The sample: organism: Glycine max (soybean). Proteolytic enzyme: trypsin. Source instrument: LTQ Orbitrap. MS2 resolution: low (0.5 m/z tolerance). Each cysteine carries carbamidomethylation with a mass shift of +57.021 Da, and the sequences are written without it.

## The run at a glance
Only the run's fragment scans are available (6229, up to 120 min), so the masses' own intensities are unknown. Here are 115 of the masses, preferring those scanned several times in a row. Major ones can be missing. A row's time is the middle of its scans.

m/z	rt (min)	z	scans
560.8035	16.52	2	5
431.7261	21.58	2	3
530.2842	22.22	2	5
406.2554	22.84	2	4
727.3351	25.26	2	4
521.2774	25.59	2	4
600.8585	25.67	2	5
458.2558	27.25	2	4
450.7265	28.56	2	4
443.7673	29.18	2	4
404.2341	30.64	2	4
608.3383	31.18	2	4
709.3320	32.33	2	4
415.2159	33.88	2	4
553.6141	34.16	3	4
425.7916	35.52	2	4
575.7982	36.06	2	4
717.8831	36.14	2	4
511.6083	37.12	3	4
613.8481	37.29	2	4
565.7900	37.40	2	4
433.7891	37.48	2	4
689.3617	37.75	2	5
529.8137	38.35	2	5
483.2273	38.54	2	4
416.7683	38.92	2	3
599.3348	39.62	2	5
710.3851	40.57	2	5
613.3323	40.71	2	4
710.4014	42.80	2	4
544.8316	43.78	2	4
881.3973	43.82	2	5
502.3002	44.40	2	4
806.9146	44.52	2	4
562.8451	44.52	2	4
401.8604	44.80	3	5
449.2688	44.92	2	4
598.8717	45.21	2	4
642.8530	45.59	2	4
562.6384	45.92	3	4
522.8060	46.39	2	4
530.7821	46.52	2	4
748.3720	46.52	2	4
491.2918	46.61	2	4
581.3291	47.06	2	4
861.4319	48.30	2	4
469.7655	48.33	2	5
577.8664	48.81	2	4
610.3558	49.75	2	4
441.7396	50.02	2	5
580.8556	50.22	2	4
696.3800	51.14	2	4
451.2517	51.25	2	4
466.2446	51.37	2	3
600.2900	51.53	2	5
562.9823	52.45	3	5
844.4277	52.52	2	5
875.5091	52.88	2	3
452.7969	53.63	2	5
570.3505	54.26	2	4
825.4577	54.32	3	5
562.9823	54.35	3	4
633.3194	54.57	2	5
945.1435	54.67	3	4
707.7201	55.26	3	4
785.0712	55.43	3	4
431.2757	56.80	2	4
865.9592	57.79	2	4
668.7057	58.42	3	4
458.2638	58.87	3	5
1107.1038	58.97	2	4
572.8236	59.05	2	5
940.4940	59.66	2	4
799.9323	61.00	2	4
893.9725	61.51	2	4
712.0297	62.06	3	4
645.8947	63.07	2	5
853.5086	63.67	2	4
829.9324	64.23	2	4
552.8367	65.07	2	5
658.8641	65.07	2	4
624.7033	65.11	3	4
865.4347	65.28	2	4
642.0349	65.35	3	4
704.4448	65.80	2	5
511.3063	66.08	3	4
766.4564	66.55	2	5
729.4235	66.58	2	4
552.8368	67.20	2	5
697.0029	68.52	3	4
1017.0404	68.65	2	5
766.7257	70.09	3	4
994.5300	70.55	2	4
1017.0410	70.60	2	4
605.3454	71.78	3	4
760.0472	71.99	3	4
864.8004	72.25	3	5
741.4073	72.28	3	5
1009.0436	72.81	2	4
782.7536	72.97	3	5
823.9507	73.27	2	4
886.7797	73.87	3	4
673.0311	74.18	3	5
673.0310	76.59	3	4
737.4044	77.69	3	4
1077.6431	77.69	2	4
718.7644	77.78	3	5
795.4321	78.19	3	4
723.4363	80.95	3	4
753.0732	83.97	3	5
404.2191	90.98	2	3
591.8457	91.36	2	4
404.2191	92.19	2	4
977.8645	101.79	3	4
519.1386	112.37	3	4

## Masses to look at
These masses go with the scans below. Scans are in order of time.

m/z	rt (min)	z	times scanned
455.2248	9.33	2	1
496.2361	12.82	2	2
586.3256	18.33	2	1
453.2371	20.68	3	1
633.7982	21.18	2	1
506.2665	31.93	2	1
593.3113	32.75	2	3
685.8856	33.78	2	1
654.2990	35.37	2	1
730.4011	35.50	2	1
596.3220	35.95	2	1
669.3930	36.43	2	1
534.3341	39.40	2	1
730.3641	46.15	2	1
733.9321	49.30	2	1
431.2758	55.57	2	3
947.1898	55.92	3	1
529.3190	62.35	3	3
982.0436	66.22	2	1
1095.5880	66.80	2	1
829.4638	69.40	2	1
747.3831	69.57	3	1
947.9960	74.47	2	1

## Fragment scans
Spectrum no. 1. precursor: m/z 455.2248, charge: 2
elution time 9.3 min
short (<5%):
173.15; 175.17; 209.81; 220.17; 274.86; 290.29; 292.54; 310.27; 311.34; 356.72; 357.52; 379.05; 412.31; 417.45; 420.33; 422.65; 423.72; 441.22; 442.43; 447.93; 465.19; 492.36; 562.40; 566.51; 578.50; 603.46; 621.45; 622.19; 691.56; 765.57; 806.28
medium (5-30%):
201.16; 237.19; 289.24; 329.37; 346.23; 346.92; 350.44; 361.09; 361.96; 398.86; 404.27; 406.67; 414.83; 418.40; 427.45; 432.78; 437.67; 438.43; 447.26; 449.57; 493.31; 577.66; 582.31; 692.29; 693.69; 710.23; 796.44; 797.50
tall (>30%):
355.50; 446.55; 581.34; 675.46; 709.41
Peak labels: y1 at 175.17, y3 at 289.24, y4 at 418.40, y5 at 581.34, y6 at 709.41, y6^2 at 355.50, y7 at 796.44, y7^2 at 398.86, b2 at 201.16, b3 at 329.37, b4 at 492.36, b5 at 621.45, y6-H2O^2 at 346.23, a2 at 173.15, parent-H2O^2 at 446.55, y5 isotope at 582.31, y6 isotope at 710.23, y7 isotope at 797.50
Best hit: LSQYEGGR 95%

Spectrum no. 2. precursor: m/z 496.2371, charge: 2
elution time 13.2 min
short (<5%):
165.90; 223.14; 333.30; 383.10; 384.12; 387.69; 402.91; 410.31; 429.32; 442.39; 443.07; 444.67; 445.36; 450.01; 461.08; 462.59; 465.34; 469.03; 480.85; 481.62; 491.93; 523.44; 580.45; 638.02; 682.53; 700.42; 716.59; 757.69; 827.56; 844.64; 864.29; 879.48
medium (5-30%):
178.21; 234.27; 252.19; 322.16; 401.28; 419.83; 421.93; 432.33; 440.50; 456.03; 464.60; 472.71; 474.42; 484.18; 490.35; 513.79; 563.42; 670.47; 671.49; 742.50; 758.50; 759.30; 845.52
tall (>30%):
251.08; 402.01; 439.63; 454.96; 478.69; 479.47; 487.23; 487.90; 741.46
Peak labels: y2 at 234.27, y4 at 523.44, y5 at 670.47, y6 at 741.46, y7^2 at 439.63, b2 at 251.08, b3 at 322.16, b6 at 758.50, b7 at 845.52, b7-H2O at 827.56, parent-H2O^2 at 487.23, y5 isotope at 671.49, y6 isotope at 742.50
Best hit: LHAFCESK 99%

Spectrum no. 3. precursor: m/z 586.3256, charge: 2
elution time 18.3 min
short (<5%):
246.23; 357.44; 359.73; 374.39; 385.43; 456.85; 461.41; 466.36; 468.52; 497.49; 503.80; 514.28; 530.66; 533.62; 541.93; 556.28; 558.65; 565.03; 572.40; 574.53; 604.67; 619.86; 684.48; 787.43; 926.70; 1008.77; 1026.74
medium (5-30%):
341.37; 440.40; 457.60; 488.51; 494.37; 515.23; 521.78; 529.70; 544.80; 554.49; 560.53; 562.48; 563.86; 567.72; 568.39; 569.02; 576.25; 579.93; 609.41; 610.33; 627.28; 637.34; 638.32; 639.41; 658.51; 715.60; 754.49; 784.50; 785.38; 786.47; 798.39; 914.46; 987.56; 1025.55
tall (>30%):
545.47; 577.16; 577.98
Peak labels: y2 at 246.23, y3 at 374.39, y4 at 488.51, y5 at 545.47, y6 at 658.51, y7 at 715.60, y8 at 786.47, y10 at 987.56, y10^2 at 494.37, b6 at 514.28, b7 at 627.28, b8 at 684.48, b9 at 798.39, b10 at 926.70, b11 at 1025.55, b7-H2O at 609.41, b7-NH3 at 610.33, parent-H2O^2 at 577.16, y8 isotope at 787.43, b11 isotope at 1026.74
Best hit: AISNAGLGNQVK 99%

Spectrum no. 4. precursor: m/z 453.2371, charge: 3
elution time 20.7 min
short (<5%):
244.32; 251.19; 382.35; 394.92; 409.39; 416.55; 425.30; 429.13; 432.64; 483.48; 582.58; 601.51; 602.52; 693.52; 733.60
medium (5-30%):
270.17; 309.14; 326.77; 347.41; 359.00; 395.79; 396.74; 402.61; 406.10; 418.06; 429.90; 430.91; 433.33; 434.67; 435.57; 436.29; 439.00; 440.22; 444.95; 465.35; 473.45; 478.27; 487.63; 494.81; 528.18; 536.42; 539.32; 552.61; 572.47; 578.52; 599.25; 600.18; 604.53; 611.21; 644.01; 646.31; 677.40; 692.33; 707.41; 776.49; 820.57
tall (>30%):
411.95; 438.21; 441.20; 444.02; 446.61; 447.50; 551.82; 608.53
Peak labels: y4 at 528.18, y5 at 599.25, y8^2 at 441.20, b5 at 478.27, b7 at 646.31, parent-H2O^3 at 447.50
Best hit: HGSPVPALADHTR 35%; alternatively another sequence or form 65%

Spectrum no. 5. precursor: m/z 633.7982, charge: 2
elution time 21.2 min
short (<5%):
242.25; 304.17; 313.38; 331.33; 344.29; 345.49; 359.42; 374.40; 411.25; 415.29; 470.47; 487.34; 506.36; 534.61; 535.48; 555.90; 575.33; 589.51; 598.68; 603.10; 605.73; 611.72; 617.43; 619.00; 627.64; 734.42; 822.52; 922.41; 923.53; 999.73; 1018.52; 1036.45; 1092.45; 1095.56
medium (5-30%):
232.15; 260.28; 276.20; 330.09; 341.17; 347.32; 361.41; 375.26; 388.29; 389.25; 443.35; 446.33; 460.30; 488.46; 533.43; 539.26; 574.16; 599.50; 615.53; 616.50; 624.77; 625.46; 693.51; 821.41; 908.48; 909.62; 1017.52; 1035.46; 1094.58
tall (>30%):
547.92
Peak labels: y2 at 232.15, y5 at 533.43, y6 at 693.51, y6^2 at 347.32, y8 at 908.48, y9 at 1094.58, y9^2 at 547.92, b3 at 359.42, b6 at 734.42, b8 at 922.41, b9 at 1035.46, b10 at 1092.45, b3-H2O at 341.17, b9-H2O at 1017.52, y4 or b4 at 446.33, y7 or b7 at 821.41, parent-H2O^2 at 624.77, y5 isotope at 534.61, y8 isotope at 909.62, b8 isotope at 923.53, b9 isotope at 1036.45, y9 isotope at 1095.56
Best hit: TAWSQCSTIGR 99%

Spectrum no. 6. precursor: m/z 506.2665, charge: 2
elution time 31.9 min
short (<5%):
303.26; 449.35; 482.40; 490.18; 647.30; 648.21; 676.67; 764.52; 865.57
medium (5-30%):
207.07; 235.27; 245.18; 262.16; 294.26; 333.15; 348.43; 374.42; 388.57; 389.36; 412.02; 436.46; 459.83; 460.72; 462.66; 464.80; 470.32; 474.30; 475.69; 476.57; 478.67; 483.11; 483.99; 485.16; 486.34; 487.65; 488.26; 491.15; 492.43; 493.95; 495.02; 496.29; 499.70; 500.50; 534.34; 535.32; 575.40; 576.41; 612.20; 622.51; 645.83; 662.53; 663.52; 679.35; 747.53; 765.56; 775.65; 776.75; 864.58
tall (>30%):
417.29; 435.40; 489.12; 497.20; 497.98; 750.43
Peak labels: y5 at 622.51, y6 at 679.35, y7 at 750.43, y8 at 864.58, b2 at 262.16, b3 at 333.15, b7 at 764.52, b2-NH3 at 245.18, parent-H2O^2 at 497.20
Best hit: FNAGLNFTK 90%

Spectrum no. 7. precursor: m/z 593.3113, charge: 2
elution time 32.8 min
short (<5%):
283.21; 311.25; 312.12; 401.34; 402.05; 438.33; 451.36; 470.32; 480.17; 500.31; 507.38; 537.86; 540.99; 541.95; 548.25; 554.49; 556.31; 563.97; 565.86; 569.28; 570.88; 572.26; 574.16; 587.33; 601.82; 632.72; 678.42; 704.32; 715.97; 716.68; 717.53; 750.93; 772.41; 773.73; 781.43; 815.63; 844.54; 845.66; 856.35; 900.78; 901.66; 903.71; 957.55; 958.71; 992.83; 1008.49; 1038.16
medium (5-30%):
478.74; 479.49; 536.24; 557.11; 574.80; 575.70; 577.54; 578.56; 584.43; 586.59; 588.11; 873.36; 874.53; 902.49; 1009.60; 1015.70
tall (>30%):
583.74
Peak labels: no ion series assigned
Best hit: no confident match

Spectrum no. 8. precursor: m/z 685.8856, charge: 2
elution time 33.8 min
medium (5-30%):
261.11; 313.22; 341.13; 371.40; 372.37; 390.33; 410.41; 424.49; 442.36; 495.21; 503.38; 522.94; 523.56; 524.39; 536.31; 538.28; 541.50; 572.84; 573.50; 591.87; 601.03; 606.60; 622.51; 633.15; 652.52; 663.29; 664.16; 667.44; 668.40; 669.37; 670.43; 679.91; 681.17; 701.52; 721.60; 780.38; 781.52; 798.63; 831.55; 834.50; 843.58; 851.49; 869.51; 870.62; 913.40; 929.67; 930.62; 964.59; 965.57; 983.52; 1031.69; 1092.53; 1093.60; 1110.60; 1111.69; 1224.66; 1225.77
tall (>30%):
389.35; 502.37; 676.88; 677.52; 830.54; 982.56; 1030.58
Peak labels: y2 at 261.11, y3 at 389.35, y4 at 502.37, y5 at 573.50, y6 at 701.52, y7 at 830.54, y8 at 929.67, y9 at 1030.58, y11^2 at 601.03, b4 at 341.13, b5 at 442.36, b6 at 541.50, b7 at 670.43, b8 at 798.63, b9 at 869.51, b10 at 982.56, b11 at 1110.60, b12 at 1224.66, y3-H2O at 371.40, y11-H2O^2 at 591.87, b5-H2O at 424.49, b7-H2O at 652.52, b8-H2O at 780.38, b9-H2O at 851.49, b10-H2O at 964.59, b11-H2O at 1092.53, b11-NH3 at 1093.60, a4 at 313.22, parent-H2O^2 at 676.88, y3 isotope at 390.33, y4 isotope at 503.38, y7 isotope at 831.55, b9 isotope at 870.62, y8 isotope at 930.62, b10 isotope at 983.52, y9 isotope at 1031.69, b11 isotope at 1111.69, b12 isotope at 1225.77
Best hit: LGGLTVEQAIQNK 99%

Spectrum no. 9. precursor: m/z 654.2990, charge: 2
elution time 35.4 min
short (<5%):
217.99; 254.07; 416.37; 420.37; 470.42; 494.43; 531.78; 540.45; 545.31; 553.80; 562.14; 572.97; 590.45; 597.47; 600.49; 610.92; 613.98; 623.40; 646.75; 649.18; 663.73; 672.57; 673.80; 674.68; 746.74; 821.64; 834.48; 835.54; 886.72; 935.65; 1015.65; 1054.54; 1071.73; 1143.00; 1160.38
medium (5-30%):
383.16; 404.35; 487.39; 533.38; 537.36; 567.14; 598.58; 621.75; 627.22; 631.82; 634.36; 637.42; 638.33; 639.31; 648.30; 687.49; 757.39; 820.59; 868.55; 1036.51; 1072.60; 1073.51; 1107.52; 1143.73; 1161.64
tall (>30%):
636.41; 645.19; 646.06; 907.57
Peak labels: y3 at 404.35, y4 at 533.38, y5 at 634.36, y6 at 820.59, y7 at 907.57, y8 at 1036.51, y9 at 1107.52, b4-H2O at 383.16, b7-H2O at 757.39, b9-H2O at 1072.60, parent-H2O^2 at 645.19, y6 isotope at 821.64, b9-H2O isotope at 1073.51
Best hit: EAAESWTEWAK 99%

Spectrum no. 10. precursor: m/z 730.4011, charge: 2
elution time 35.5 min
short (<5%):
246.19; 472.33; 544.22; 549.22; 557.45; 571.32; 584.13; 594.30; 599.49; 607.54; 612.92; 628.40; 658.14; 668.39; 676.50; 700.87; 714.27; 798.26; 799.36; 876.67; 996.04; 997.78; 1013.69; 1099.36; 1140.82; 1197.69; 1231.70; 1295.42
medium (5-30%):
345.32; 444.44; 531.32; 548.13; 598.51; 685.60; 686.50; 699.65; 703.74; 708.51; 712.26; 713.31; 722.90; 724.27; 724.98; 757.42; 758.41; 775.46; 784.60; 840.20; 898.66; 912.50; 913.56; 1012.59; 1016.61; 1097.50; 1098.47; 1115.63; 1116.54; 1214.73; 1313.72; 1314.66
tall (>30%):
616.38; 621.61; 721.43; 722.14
Peak labels: y2 at 246.19, y3 at 345.32, y4 at 444.44, y5 at 557.45, y6 at 628.40, y7 at 685.60, y8 at 784.60, y9 at 898.66, y10 at 1012.59, y11 at 1140.82, y12^2 at 621.61, b6 at 676.50, b7 at 775.46, b10 at 1016.61, b11 at 1115.63, b12 at 1214.73, b13 at 1313.72, b7-H2O at 757.42, b12-NH3 at 1197.69, parent-H2O^2 at 721.43, y7 isotope at 686.50, y10 isotope at 1013.69, b11 isotope at 1116.54, b13 isotope at 1314.66
Best hit: SMTQNNVGALVVVK 99%

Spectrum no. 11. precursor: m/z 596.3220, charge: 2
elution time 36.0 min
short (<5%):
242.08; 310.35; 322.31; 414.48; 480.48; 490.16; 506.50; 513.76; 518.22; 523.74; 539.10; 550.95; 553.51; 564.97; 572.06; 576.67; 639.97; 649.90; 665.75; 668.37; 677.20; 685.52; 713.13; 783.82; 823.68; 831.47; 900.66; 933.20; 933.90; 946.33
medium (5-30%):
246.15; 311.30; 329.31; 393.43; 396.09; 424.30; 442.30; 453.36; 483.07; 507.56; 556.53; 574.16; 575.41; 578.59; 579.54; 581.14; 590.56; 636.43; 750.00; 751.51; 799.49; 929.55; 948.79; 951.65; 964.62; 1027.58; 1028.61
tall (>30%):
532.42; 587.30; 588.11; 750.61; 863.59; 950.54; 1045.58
Peak labels: y2 at 246.15, y3 at 393.43, y4 at 507.56, y5 at 636.43, y6 at 750.61, y7 at 863.59, y8 at 950.54, y9^2 at 532.42, b4 at 329.31, b5 at 442.30, b6 at 556.53, b7 at 685.52, b8 at 799.49, b10 at 1045.58, b4-H2O at 311.30, b5-H2O at 424.30, b7-NH3 at 668.37, b9-NH3 at 929.55, b10-H2O at 1027.58, b10-NH3 at 1028.61, parent-H2O^2 at 587.30, y6 isotope at 751.51, y8 isotope at 951.65
Best hit: AGISLNENFVK 99%

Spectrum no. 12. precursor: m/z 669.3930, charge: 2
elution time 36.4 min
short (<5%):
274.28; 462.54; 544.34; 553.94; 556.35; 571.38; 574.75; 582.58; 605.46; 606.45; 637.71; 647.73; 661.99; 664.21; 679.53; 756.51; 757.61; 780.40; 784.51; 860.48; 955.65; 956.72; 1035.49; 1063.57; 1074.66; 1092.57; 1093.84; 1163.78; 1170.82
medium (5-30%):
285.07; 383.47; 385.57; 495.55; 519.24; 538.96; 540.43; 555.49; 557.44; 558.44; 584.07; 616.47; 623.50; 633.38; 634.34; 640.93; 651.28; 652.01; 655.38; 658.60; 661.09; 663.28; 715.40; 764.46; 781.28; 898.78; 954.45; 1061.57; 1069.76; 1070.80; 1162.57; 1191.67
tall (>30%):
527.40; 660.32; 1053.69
Peak labels: y5 at 557.44, y6 at 658.60, y7 at 715.40, y10 at 1053.69, y10^2 at 527.40, y11^2 at 584.07, b3 at 285.07, b5 at 495.55, b6 at 623.50, b11 at 1092.57, b12 at 1191.67, y5-NH3 at 540.43, b6-H2O at 605.46, b8-NH3 at 764.46, b9-H2O at 860.48, b11-H2O at 1074.66, parent-H2O^2 at 660.32
Best hit: GNLPLQGTPTIVK 99%

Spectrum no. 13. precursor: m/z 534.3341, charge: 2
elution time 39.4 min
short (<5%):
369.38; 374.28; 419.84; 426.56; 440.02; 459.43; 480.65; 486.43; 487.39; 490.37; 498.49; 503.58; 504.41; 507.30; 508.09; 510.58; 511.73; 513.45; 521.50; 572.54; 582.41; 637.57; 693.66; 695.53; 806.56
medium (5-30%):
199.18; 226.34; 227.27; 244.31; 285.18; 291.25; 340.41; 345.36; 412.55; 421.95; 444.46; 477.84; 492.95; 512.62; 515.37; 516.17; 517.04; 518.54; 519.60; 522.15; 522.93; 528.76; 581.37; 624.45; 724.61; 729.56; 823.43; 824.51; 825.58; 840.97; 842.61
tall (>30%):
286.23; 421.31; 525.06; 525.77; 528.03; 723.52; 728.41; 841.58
Peak labels: y2 at 244.31, y3 at 345.36, y4 at 444.46, y5 at 581.37, y6 at 728.41, y7 at 841.58, y7^2 at 421.31, y8^2 at 477.84, b2 at 227.27, b3 at 340.41, b5 at 624.45, b6 at 723.52, b7 at 824.51, b7-H2O at 806.56, a2 at 199.18, parent-H2O^2 at 525.77, y5 isotope at 582.41, b6 isotope at 724.61, y6 isotope at 729.56, b7 isotope at 825.58, y7 isotope at 842.61
Best hit: LILFHVTPK 99%

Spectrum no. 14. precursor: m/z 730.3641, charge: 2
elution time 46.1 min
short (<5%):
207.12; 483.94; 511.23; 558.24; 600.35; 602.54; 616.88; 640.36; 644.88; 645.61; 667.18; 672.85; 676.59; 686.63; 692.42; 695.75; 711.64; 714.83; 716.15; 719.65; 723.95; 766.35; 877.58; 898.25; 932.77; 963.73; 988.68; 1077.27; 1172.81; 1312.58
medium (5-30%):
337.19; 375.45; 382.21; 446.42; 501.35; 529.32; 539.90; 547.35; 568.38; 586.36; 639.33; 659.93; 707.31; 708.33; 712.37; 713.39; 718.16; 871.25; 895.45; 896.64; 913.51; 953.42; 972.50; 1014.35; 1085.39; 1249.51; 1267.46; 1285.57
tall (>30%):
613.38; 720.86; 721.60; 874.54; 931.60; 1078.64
Peak labels: y3 at 375.45, y4 at 446.42, y5 at 547.35, y8 at 874.54, y9 at 931.60, y10 at 1078.64, y10^2 at 539.90, y11^2 at 613.38, b3 at 382.21, b4 at 529.32, b5 at 586.36, b8 at 913.51, b12 at 1285.57, b4-H2O at 511.23, b5-H2O at 568.38, b7-H2O at 766.35, b8-H2O at 895.45, a2 at 207.12, a4 at 501.35, parent-H2O^2 at 721.60, y9 isotope at 932.77
Best hit: SFFFGPTETASIR 99%

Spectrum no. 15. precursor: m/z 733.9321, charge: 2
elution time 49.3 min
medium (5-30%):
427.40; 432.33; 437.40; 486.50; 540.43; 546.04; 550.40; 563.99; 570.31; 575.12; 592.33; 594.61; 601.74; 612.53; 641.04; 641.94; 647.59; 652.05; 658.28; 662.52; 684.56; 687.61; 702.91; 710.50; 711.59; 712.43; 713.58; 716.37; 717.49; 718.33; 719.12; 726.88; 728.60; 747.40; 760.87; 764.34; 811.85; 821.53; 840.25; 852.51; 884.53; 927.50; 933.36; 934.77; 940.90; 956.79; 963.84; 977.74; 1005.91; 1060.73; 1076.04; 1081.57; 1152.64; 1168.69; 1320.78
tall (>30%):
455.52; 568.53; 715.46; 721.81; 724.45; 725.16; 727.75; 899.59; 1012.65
Peak labels: y9 at 899.59, y10 at 1012.65, y12 at 1168.69, y14^2 at 641.94, b6 at 455.52, b7 at 568.53, b9 at 764.34, b15 at 1320.78, b6-H2O at 437.40, b7-H2O at 550.40, a6 at 427.40, a7 at 540.43, parent-H2O^2 at 725.16
Best hit: ALGGGVIPVSAVLADK 90%

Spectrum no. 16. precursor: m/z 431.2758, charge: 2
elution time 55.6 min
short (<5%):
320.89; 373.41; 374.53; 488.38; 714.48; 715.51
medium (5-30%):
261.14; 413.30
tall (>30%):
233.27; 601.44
Peak labels: y3 at 373.41, y4 at 488.38, y5 at 601.44, y6 at 714.48, b2 at 261.14, a2 at 233.27
Best hit: FILDLLK 75%; alternatively IFLDILK 5%; alternatively FLLLVEK 5%
More than one peptide fits the precursor and some of the fragments.

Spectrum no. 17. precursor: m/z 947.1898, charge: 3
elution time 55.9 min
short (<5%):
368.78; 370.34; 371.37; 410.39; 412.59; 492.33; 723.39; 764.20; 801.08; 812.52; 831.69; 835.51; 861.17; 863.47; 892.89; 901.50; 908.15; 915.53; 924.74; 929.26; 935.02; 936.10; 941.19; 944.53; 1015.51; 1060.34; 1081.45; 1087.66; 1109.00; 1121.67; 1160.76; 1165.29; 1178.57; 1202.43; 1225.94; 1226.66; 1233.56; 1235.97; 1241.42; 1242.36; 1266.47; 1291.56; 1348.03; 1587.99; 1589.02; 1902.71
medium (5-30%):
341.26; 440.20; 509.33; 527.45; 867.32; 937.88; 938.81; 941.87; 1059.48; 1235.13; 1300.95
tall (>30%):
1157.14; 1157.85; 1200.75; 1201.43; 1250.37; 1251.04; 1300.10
Peak labels: y10 at 1121.67, y20^2 at 1059.48, y22^2 at 1157.14, y23^2 at 1200.75, y24^2 at 1250.37, y25^2 at 1300.10, b3 at 341.26, b4 at 440.20, b5 at 527.45, b7 at 723.39, b18^2 at 924.74, y15-H2O at 1587.99, y24-H2O^2 at 1241.42, b5-H2O at 509.33, b18-H2O^2 at 915.53, y15-H2O isotope at 1589.02
Best hit: LQVVSPVPADIDIANSVEPVHISQIAK 90%

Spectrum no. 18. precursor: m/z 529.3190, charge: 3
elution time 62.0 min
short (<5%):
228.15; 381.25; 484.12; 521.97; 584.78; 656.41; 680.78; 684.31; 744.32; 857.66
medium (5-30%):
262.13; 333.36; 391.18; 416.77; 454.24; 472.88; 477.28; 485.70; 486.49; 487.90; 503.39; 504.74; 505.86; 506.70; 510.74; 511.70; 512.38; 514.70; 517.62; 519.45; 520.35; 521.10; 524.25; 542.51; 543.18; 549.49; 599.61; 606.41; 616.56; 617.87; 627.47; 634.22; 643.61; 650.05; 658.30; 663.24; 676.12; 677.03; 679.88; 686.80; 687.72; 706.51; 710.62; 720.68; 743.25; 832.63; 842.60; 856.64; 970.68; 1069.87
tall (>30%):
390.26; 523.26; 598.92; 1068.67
Peak labels: y2 at 262.13, y3 at 333.36, y4 at 390.26, y5 at 503.39, y6 at 616.56, y13^2 at 679.88, b2 at 228.15, b9 at 970.68, b9^2 at 485.70, b10^2 at 542.51, b11^2 at 598.92, b12^2 at 627.47, b14^2 at 706.51, b6-NH3 at 606.41, parent-H2O^3 at 523.26, y4 isotope at 391.18
Best hit: VKPGQLYALILGASR 99%

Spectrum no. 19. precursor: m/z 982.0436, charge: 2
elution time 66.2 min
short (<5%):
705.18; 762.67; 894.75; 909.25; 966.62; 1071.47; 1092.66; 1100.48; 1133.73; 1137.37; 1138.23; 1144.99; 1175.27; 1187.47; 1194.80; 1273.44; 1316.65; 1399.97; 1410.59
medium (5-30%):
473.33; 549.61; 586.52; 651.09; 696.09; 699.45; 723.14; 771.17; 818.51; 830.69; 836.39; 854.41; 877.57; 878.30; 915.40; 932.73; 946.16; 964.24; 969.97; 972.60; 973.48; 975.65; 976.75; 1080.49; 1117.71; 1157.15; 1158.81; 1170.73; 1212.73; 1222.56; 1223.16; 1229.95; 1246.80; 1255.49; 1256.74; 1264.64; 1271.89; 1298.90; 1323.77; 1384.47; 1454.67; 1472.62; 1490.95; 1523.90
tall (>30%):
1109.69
Peak labels: y5 at 473.33, y6 at 586.52, y7 at 699.45, y11 at 1109.69, y12 at 1222.56, y13 at 1323.77, y15 at 1523.90, y15^2 at 762.67, b7 at 854.41, b11 at 1264.64, b13 at 1490.95, y11-NH3 at 1092.66, b7-H2O at 836.39, b11-H2O at 1246.80
Best hit: YFELSTLPTLVIIGPDGK 90%

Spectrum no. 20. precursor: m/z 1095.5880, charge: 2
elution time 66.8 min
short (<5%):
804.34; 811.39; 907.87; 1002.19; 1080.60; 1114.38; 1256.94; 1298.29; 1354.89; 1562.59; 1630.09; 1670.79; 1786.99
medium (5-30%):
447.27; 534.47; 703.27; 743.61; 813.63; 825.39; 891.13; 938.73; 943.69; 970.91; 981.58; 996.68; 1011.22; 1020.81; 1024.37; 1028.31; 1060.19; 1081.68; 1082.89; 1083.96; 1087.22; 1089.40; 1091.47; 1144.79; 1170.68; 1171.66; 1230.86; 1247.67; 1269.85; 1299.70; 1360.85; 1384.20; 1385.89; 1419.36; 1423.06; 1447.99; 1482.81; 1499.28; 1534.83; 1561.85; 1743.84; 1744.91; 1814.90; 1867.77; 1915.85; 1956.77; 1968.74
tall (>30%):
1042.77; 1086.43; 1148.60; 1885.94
Peak labels: y5 at 447.27, y8 at 804.34, y11 at 1091.47, y12 at 1148.60, y13 at 1247.67, y14 at 1360.85, y16 at 1561.85, y20^2 at 996.68, b7 at 743.61, b9 at 943.69, b10 at 1042.77, b12 at 1170.68, b13 at 1299.70, b17 at 1743.84, b18 at 1814.90, b19 at 1885.94, b20 at 1956.77, b8-NH3 at 813.63, b11-H2O at 1081.68, a18 at 1786.99, parent-H2O^2 at 1086.43, b12 isotope at 1171.66, b17 isotope at 1744.91
Best hit: VVLGFLNSLVGAESDELAAASK 99%

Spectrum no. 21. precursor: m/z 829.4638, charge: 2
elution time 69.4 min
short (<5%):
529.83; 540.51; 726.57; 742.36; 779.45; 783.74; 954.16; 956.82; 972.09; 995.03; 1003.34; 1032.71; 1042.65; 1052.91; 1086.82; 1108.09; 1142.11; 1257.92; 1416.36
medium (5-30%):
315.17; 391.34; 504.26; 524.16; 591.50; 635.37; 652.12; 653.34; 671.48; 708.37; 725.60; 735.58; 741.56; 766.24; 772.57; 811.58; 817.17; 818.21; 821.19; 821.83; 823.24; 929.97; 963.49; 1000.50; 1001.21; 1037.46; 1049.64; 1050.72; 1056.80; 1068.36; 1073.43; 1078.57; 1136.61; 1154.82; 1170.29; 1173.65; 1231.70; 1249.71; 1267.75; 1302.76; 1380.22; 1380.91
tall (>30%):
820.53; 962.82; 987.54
Peak labels: y3 at 391.34, y4 at 504.26, y5 at 591.50, y8 at 987.54, y9 at 1086.82, y10 at 1173.65, y11 at 1302.76, y11^2 at 652.12, y12^2 at 708.37, b6 at 671.48, b10 at 1154.82, b11 at 1267.75, b6-H2O at 653.34, b9-H2O at 1049.64, b10-H2O at 1136.61, b11-H2O at 1249.71, parent-H2O^2 at 820.53, b9-H2O isotope at 1050.72
Best hit: ELLESVPWLSLPFK 99%

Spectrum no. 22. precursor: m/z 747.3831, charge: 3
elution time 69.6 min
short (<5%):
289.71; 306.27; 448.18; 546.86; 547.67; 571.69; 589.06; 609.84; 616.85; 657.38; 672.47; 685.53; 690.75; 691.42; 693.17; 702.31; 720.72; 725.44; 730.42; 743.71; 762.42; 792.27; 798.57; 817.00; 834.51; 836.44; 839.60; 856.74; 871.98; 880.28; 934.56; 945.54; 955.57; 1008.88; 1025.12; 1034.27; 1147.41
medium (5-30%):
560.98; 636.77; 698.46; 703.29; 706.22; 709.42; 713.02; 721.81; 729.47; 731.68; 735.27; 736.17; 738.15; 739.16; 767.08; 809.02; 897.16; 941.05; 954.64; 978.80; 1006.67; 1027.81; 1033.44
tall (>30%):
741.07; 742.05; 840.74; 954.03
Peak labels: y10^2 at 616.85, y12^2 at 731.68, y13^2 at 767.08, y14^2 at 840.74, y15^2 at 897.16, y16^2 at 954.03, y16^3 at 636.77, y17^2 at 1027.81, b3 at 448.18, b11^2 at 698.46, b17^2 at 1033.44
Best hit: WFNLFATQLHHVQNLTDR 99%

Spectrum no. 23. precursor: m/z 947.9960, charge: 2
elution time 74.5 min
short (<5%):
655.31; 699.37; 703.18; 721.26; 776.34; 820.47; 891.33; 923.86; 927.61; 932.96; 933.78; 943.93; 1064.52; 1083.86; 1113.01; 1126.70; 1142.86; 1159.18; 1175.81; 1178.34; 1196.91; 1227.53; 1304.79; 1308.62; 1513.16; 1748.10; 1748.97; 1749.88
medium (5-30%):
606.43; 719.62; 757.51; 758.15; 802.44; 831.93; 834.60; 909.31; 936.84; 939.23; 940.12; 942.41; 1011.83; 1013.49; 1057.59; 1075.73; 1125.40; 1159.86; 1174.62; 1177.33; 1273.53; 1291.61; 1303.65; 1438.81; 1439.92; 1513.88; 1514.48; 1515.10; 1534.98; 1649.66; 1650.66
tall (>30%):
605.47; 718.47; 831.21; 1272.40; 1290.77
Peak labels: y5 at 605.47, y6 at 718.47, y9 at 1075.73, y10 at 1174.62, y11 at 1303.65, y13 at 1513.88, y13^2 at 757.51, y14^2 at 831.21, y15 at 1748.10, b6 at 721.26, b7 at 820.47, b9 at 1064.52, b10 at 1177.33, b11 at 1290.77, b13 at 1534.98, b14 at 1649.66, y9-H2O at 1057.59, b7-H2O at 802.44, parent-H2O^2 at 939.23, y5 isotope at 606.43, y6 isotope at 719.62, y10 isotope at 1175.81, b10 isotope at 1178.34, b11 isotope at 1291.61, y11 isotope at 1304.79, b14 isotope at 1650.66
Best hit: FSFPIEVEDLLPFDVK 99%

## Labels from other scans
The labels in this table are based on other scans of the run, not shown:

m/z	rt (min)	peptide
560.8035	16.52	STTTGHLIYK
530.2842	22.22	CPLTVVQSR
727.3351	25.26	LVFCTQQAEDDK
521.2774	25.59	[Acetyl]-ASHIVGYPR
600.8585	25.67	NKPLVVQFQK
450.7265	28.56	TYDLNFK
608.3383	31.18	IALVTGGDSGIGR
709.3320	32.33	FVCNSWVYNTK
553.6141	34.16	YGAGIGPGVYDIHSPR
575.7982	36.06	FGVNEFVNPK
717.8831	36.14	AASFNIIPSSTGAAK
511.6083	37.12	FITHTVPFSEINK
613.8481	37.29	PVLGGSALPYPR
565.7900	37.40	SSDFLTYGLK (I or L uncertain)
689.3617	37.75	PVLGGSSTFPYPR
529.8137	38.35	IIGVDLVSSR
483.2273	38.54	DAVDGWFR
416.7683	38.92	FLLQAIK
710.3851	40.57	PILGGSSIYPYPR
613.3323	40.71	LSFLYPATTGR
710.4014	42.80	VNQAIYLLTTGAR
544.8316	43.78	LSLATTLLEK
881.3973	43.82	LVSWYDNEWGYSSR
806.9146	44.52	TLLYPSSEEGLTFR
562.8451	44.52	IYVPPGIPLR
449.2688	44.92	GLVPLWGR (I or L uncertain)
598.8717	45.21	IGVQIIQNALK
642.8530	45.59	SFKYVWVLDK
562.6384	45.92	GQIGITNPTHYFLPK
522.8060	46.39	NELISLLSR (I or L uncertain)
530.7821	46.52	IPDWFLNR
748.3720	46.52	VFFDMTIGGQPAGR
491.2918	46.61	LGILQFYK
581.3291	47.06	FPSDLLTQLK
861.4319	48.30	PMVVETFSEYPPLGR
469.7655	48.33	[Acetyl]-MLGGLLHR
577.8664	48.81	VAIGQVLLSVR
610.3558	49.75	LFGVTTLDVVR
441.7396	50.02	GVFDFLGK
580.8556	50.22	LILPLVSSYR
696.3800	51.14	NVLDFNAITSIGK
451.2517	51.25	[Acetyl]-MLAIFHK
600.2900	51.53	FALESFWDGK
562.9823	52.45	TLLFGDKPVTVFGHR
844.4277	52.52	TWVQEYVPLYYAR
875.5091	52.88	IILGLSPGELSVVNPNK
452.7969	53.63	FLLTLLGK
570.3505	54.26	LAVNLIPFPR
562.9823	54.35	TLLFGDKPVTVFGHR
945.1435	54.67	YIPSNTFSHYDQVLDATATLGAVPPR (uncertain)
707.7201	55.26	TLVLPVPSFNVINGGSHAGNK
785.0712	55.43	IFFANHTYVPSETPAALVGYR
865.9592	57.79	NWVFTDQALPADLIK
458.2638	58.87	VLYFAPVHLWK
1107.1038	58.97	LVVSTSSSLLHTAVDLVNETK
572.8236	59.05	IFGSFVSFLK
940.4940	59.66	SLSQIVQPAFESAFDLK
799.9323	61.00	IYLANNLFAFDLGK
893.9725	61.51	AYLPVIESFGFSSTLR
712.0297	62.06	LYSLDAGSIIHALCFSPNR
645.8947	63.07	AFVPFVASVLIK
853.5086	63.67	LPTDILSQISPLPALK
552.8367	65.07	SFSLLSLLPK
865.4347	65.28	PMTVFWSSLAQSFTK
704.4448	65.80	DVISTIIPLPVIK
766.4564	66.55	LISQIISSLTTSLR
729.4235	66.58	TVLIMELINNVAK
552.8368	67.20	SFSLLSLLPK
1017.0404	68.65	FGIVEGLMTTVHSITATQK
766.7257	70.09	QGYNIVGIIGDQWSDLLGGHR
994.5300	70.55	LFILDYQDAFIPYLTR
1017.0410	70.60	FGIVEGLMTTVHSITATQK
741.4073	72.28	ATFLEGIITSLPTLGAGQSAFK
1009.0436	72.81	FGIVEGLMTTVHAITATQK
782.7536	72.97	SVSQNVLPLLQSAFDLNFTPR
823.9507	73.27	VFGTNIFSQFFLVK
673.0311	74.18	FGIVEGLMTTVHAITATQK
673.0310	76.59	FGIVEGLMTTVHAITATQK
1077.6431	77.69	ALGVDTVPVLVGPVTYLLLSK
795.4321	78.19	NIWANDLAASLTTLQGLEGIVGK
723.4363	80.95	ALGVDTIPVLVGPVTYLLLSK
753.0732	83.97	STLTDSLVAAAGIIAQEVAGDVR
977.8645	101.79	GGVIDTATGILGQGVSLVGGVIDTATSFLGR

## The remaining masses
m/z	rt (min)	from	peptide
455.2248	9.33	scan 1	LSQYEGGR
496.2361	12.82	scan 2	LHAFCESK
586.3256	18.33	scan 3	AISNAGLGNQVK
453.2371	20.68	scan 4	HGSPVPALADHTR (only a guess)
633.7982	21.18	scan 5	TAWSQCSTIGR
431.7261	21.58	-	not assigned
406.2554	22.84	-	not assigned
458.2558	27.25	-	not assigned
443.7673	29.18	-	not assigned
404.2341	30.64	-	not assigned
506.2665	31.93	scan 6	FNAGLNFTK
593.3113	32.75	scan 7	not assigned
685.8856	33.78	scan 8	LGGLTVEQAIQNK
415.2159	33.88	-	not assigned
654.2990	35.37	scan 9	EAAESWTEWAK
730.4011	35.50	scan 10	SMTQNNVGALVVVK
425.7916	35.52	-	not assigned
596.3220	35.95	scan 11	AGISLNENFVK
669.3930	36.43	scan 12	GNLPLQGTPTIVK
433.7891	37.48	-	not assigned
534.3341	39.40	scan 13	LILFHVTPK
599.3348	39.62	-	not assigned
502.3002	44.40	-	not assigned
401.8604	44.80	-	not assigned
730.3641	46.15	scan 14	SFFFGPTETASIR
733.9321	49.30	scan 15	ALGGGVIPVSAVLADK
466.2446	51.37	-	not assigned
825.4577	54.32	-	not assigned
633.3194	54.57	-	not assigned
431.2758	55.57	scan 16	FILDLLK (uncertain)
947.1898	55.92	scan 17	LQVVSPVPADIDIANSVEPVHISQIAK
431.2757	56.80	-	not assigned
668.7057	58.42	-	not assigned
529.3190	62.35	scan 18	VKPGQLYALILGASR
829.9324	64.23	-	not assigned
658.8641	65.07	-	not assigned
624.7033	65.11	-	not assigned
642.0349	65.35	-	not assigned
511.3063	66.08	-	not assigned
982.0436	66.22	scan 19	YFELSTLPTLVIIGPDGK
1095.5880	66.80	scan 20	VVLGFLNSLVGAESDELAAASK
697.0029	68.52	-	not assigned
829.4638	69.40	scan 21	ELLESVPWLSLPFK
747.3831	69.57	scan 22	WFNLFATQLHHVQNLTDR
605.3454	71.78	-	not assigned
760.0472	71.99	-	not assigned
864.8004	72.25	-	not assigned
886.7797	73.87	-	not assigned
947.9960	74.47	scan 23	FSFPIEVEDLLPFDVK
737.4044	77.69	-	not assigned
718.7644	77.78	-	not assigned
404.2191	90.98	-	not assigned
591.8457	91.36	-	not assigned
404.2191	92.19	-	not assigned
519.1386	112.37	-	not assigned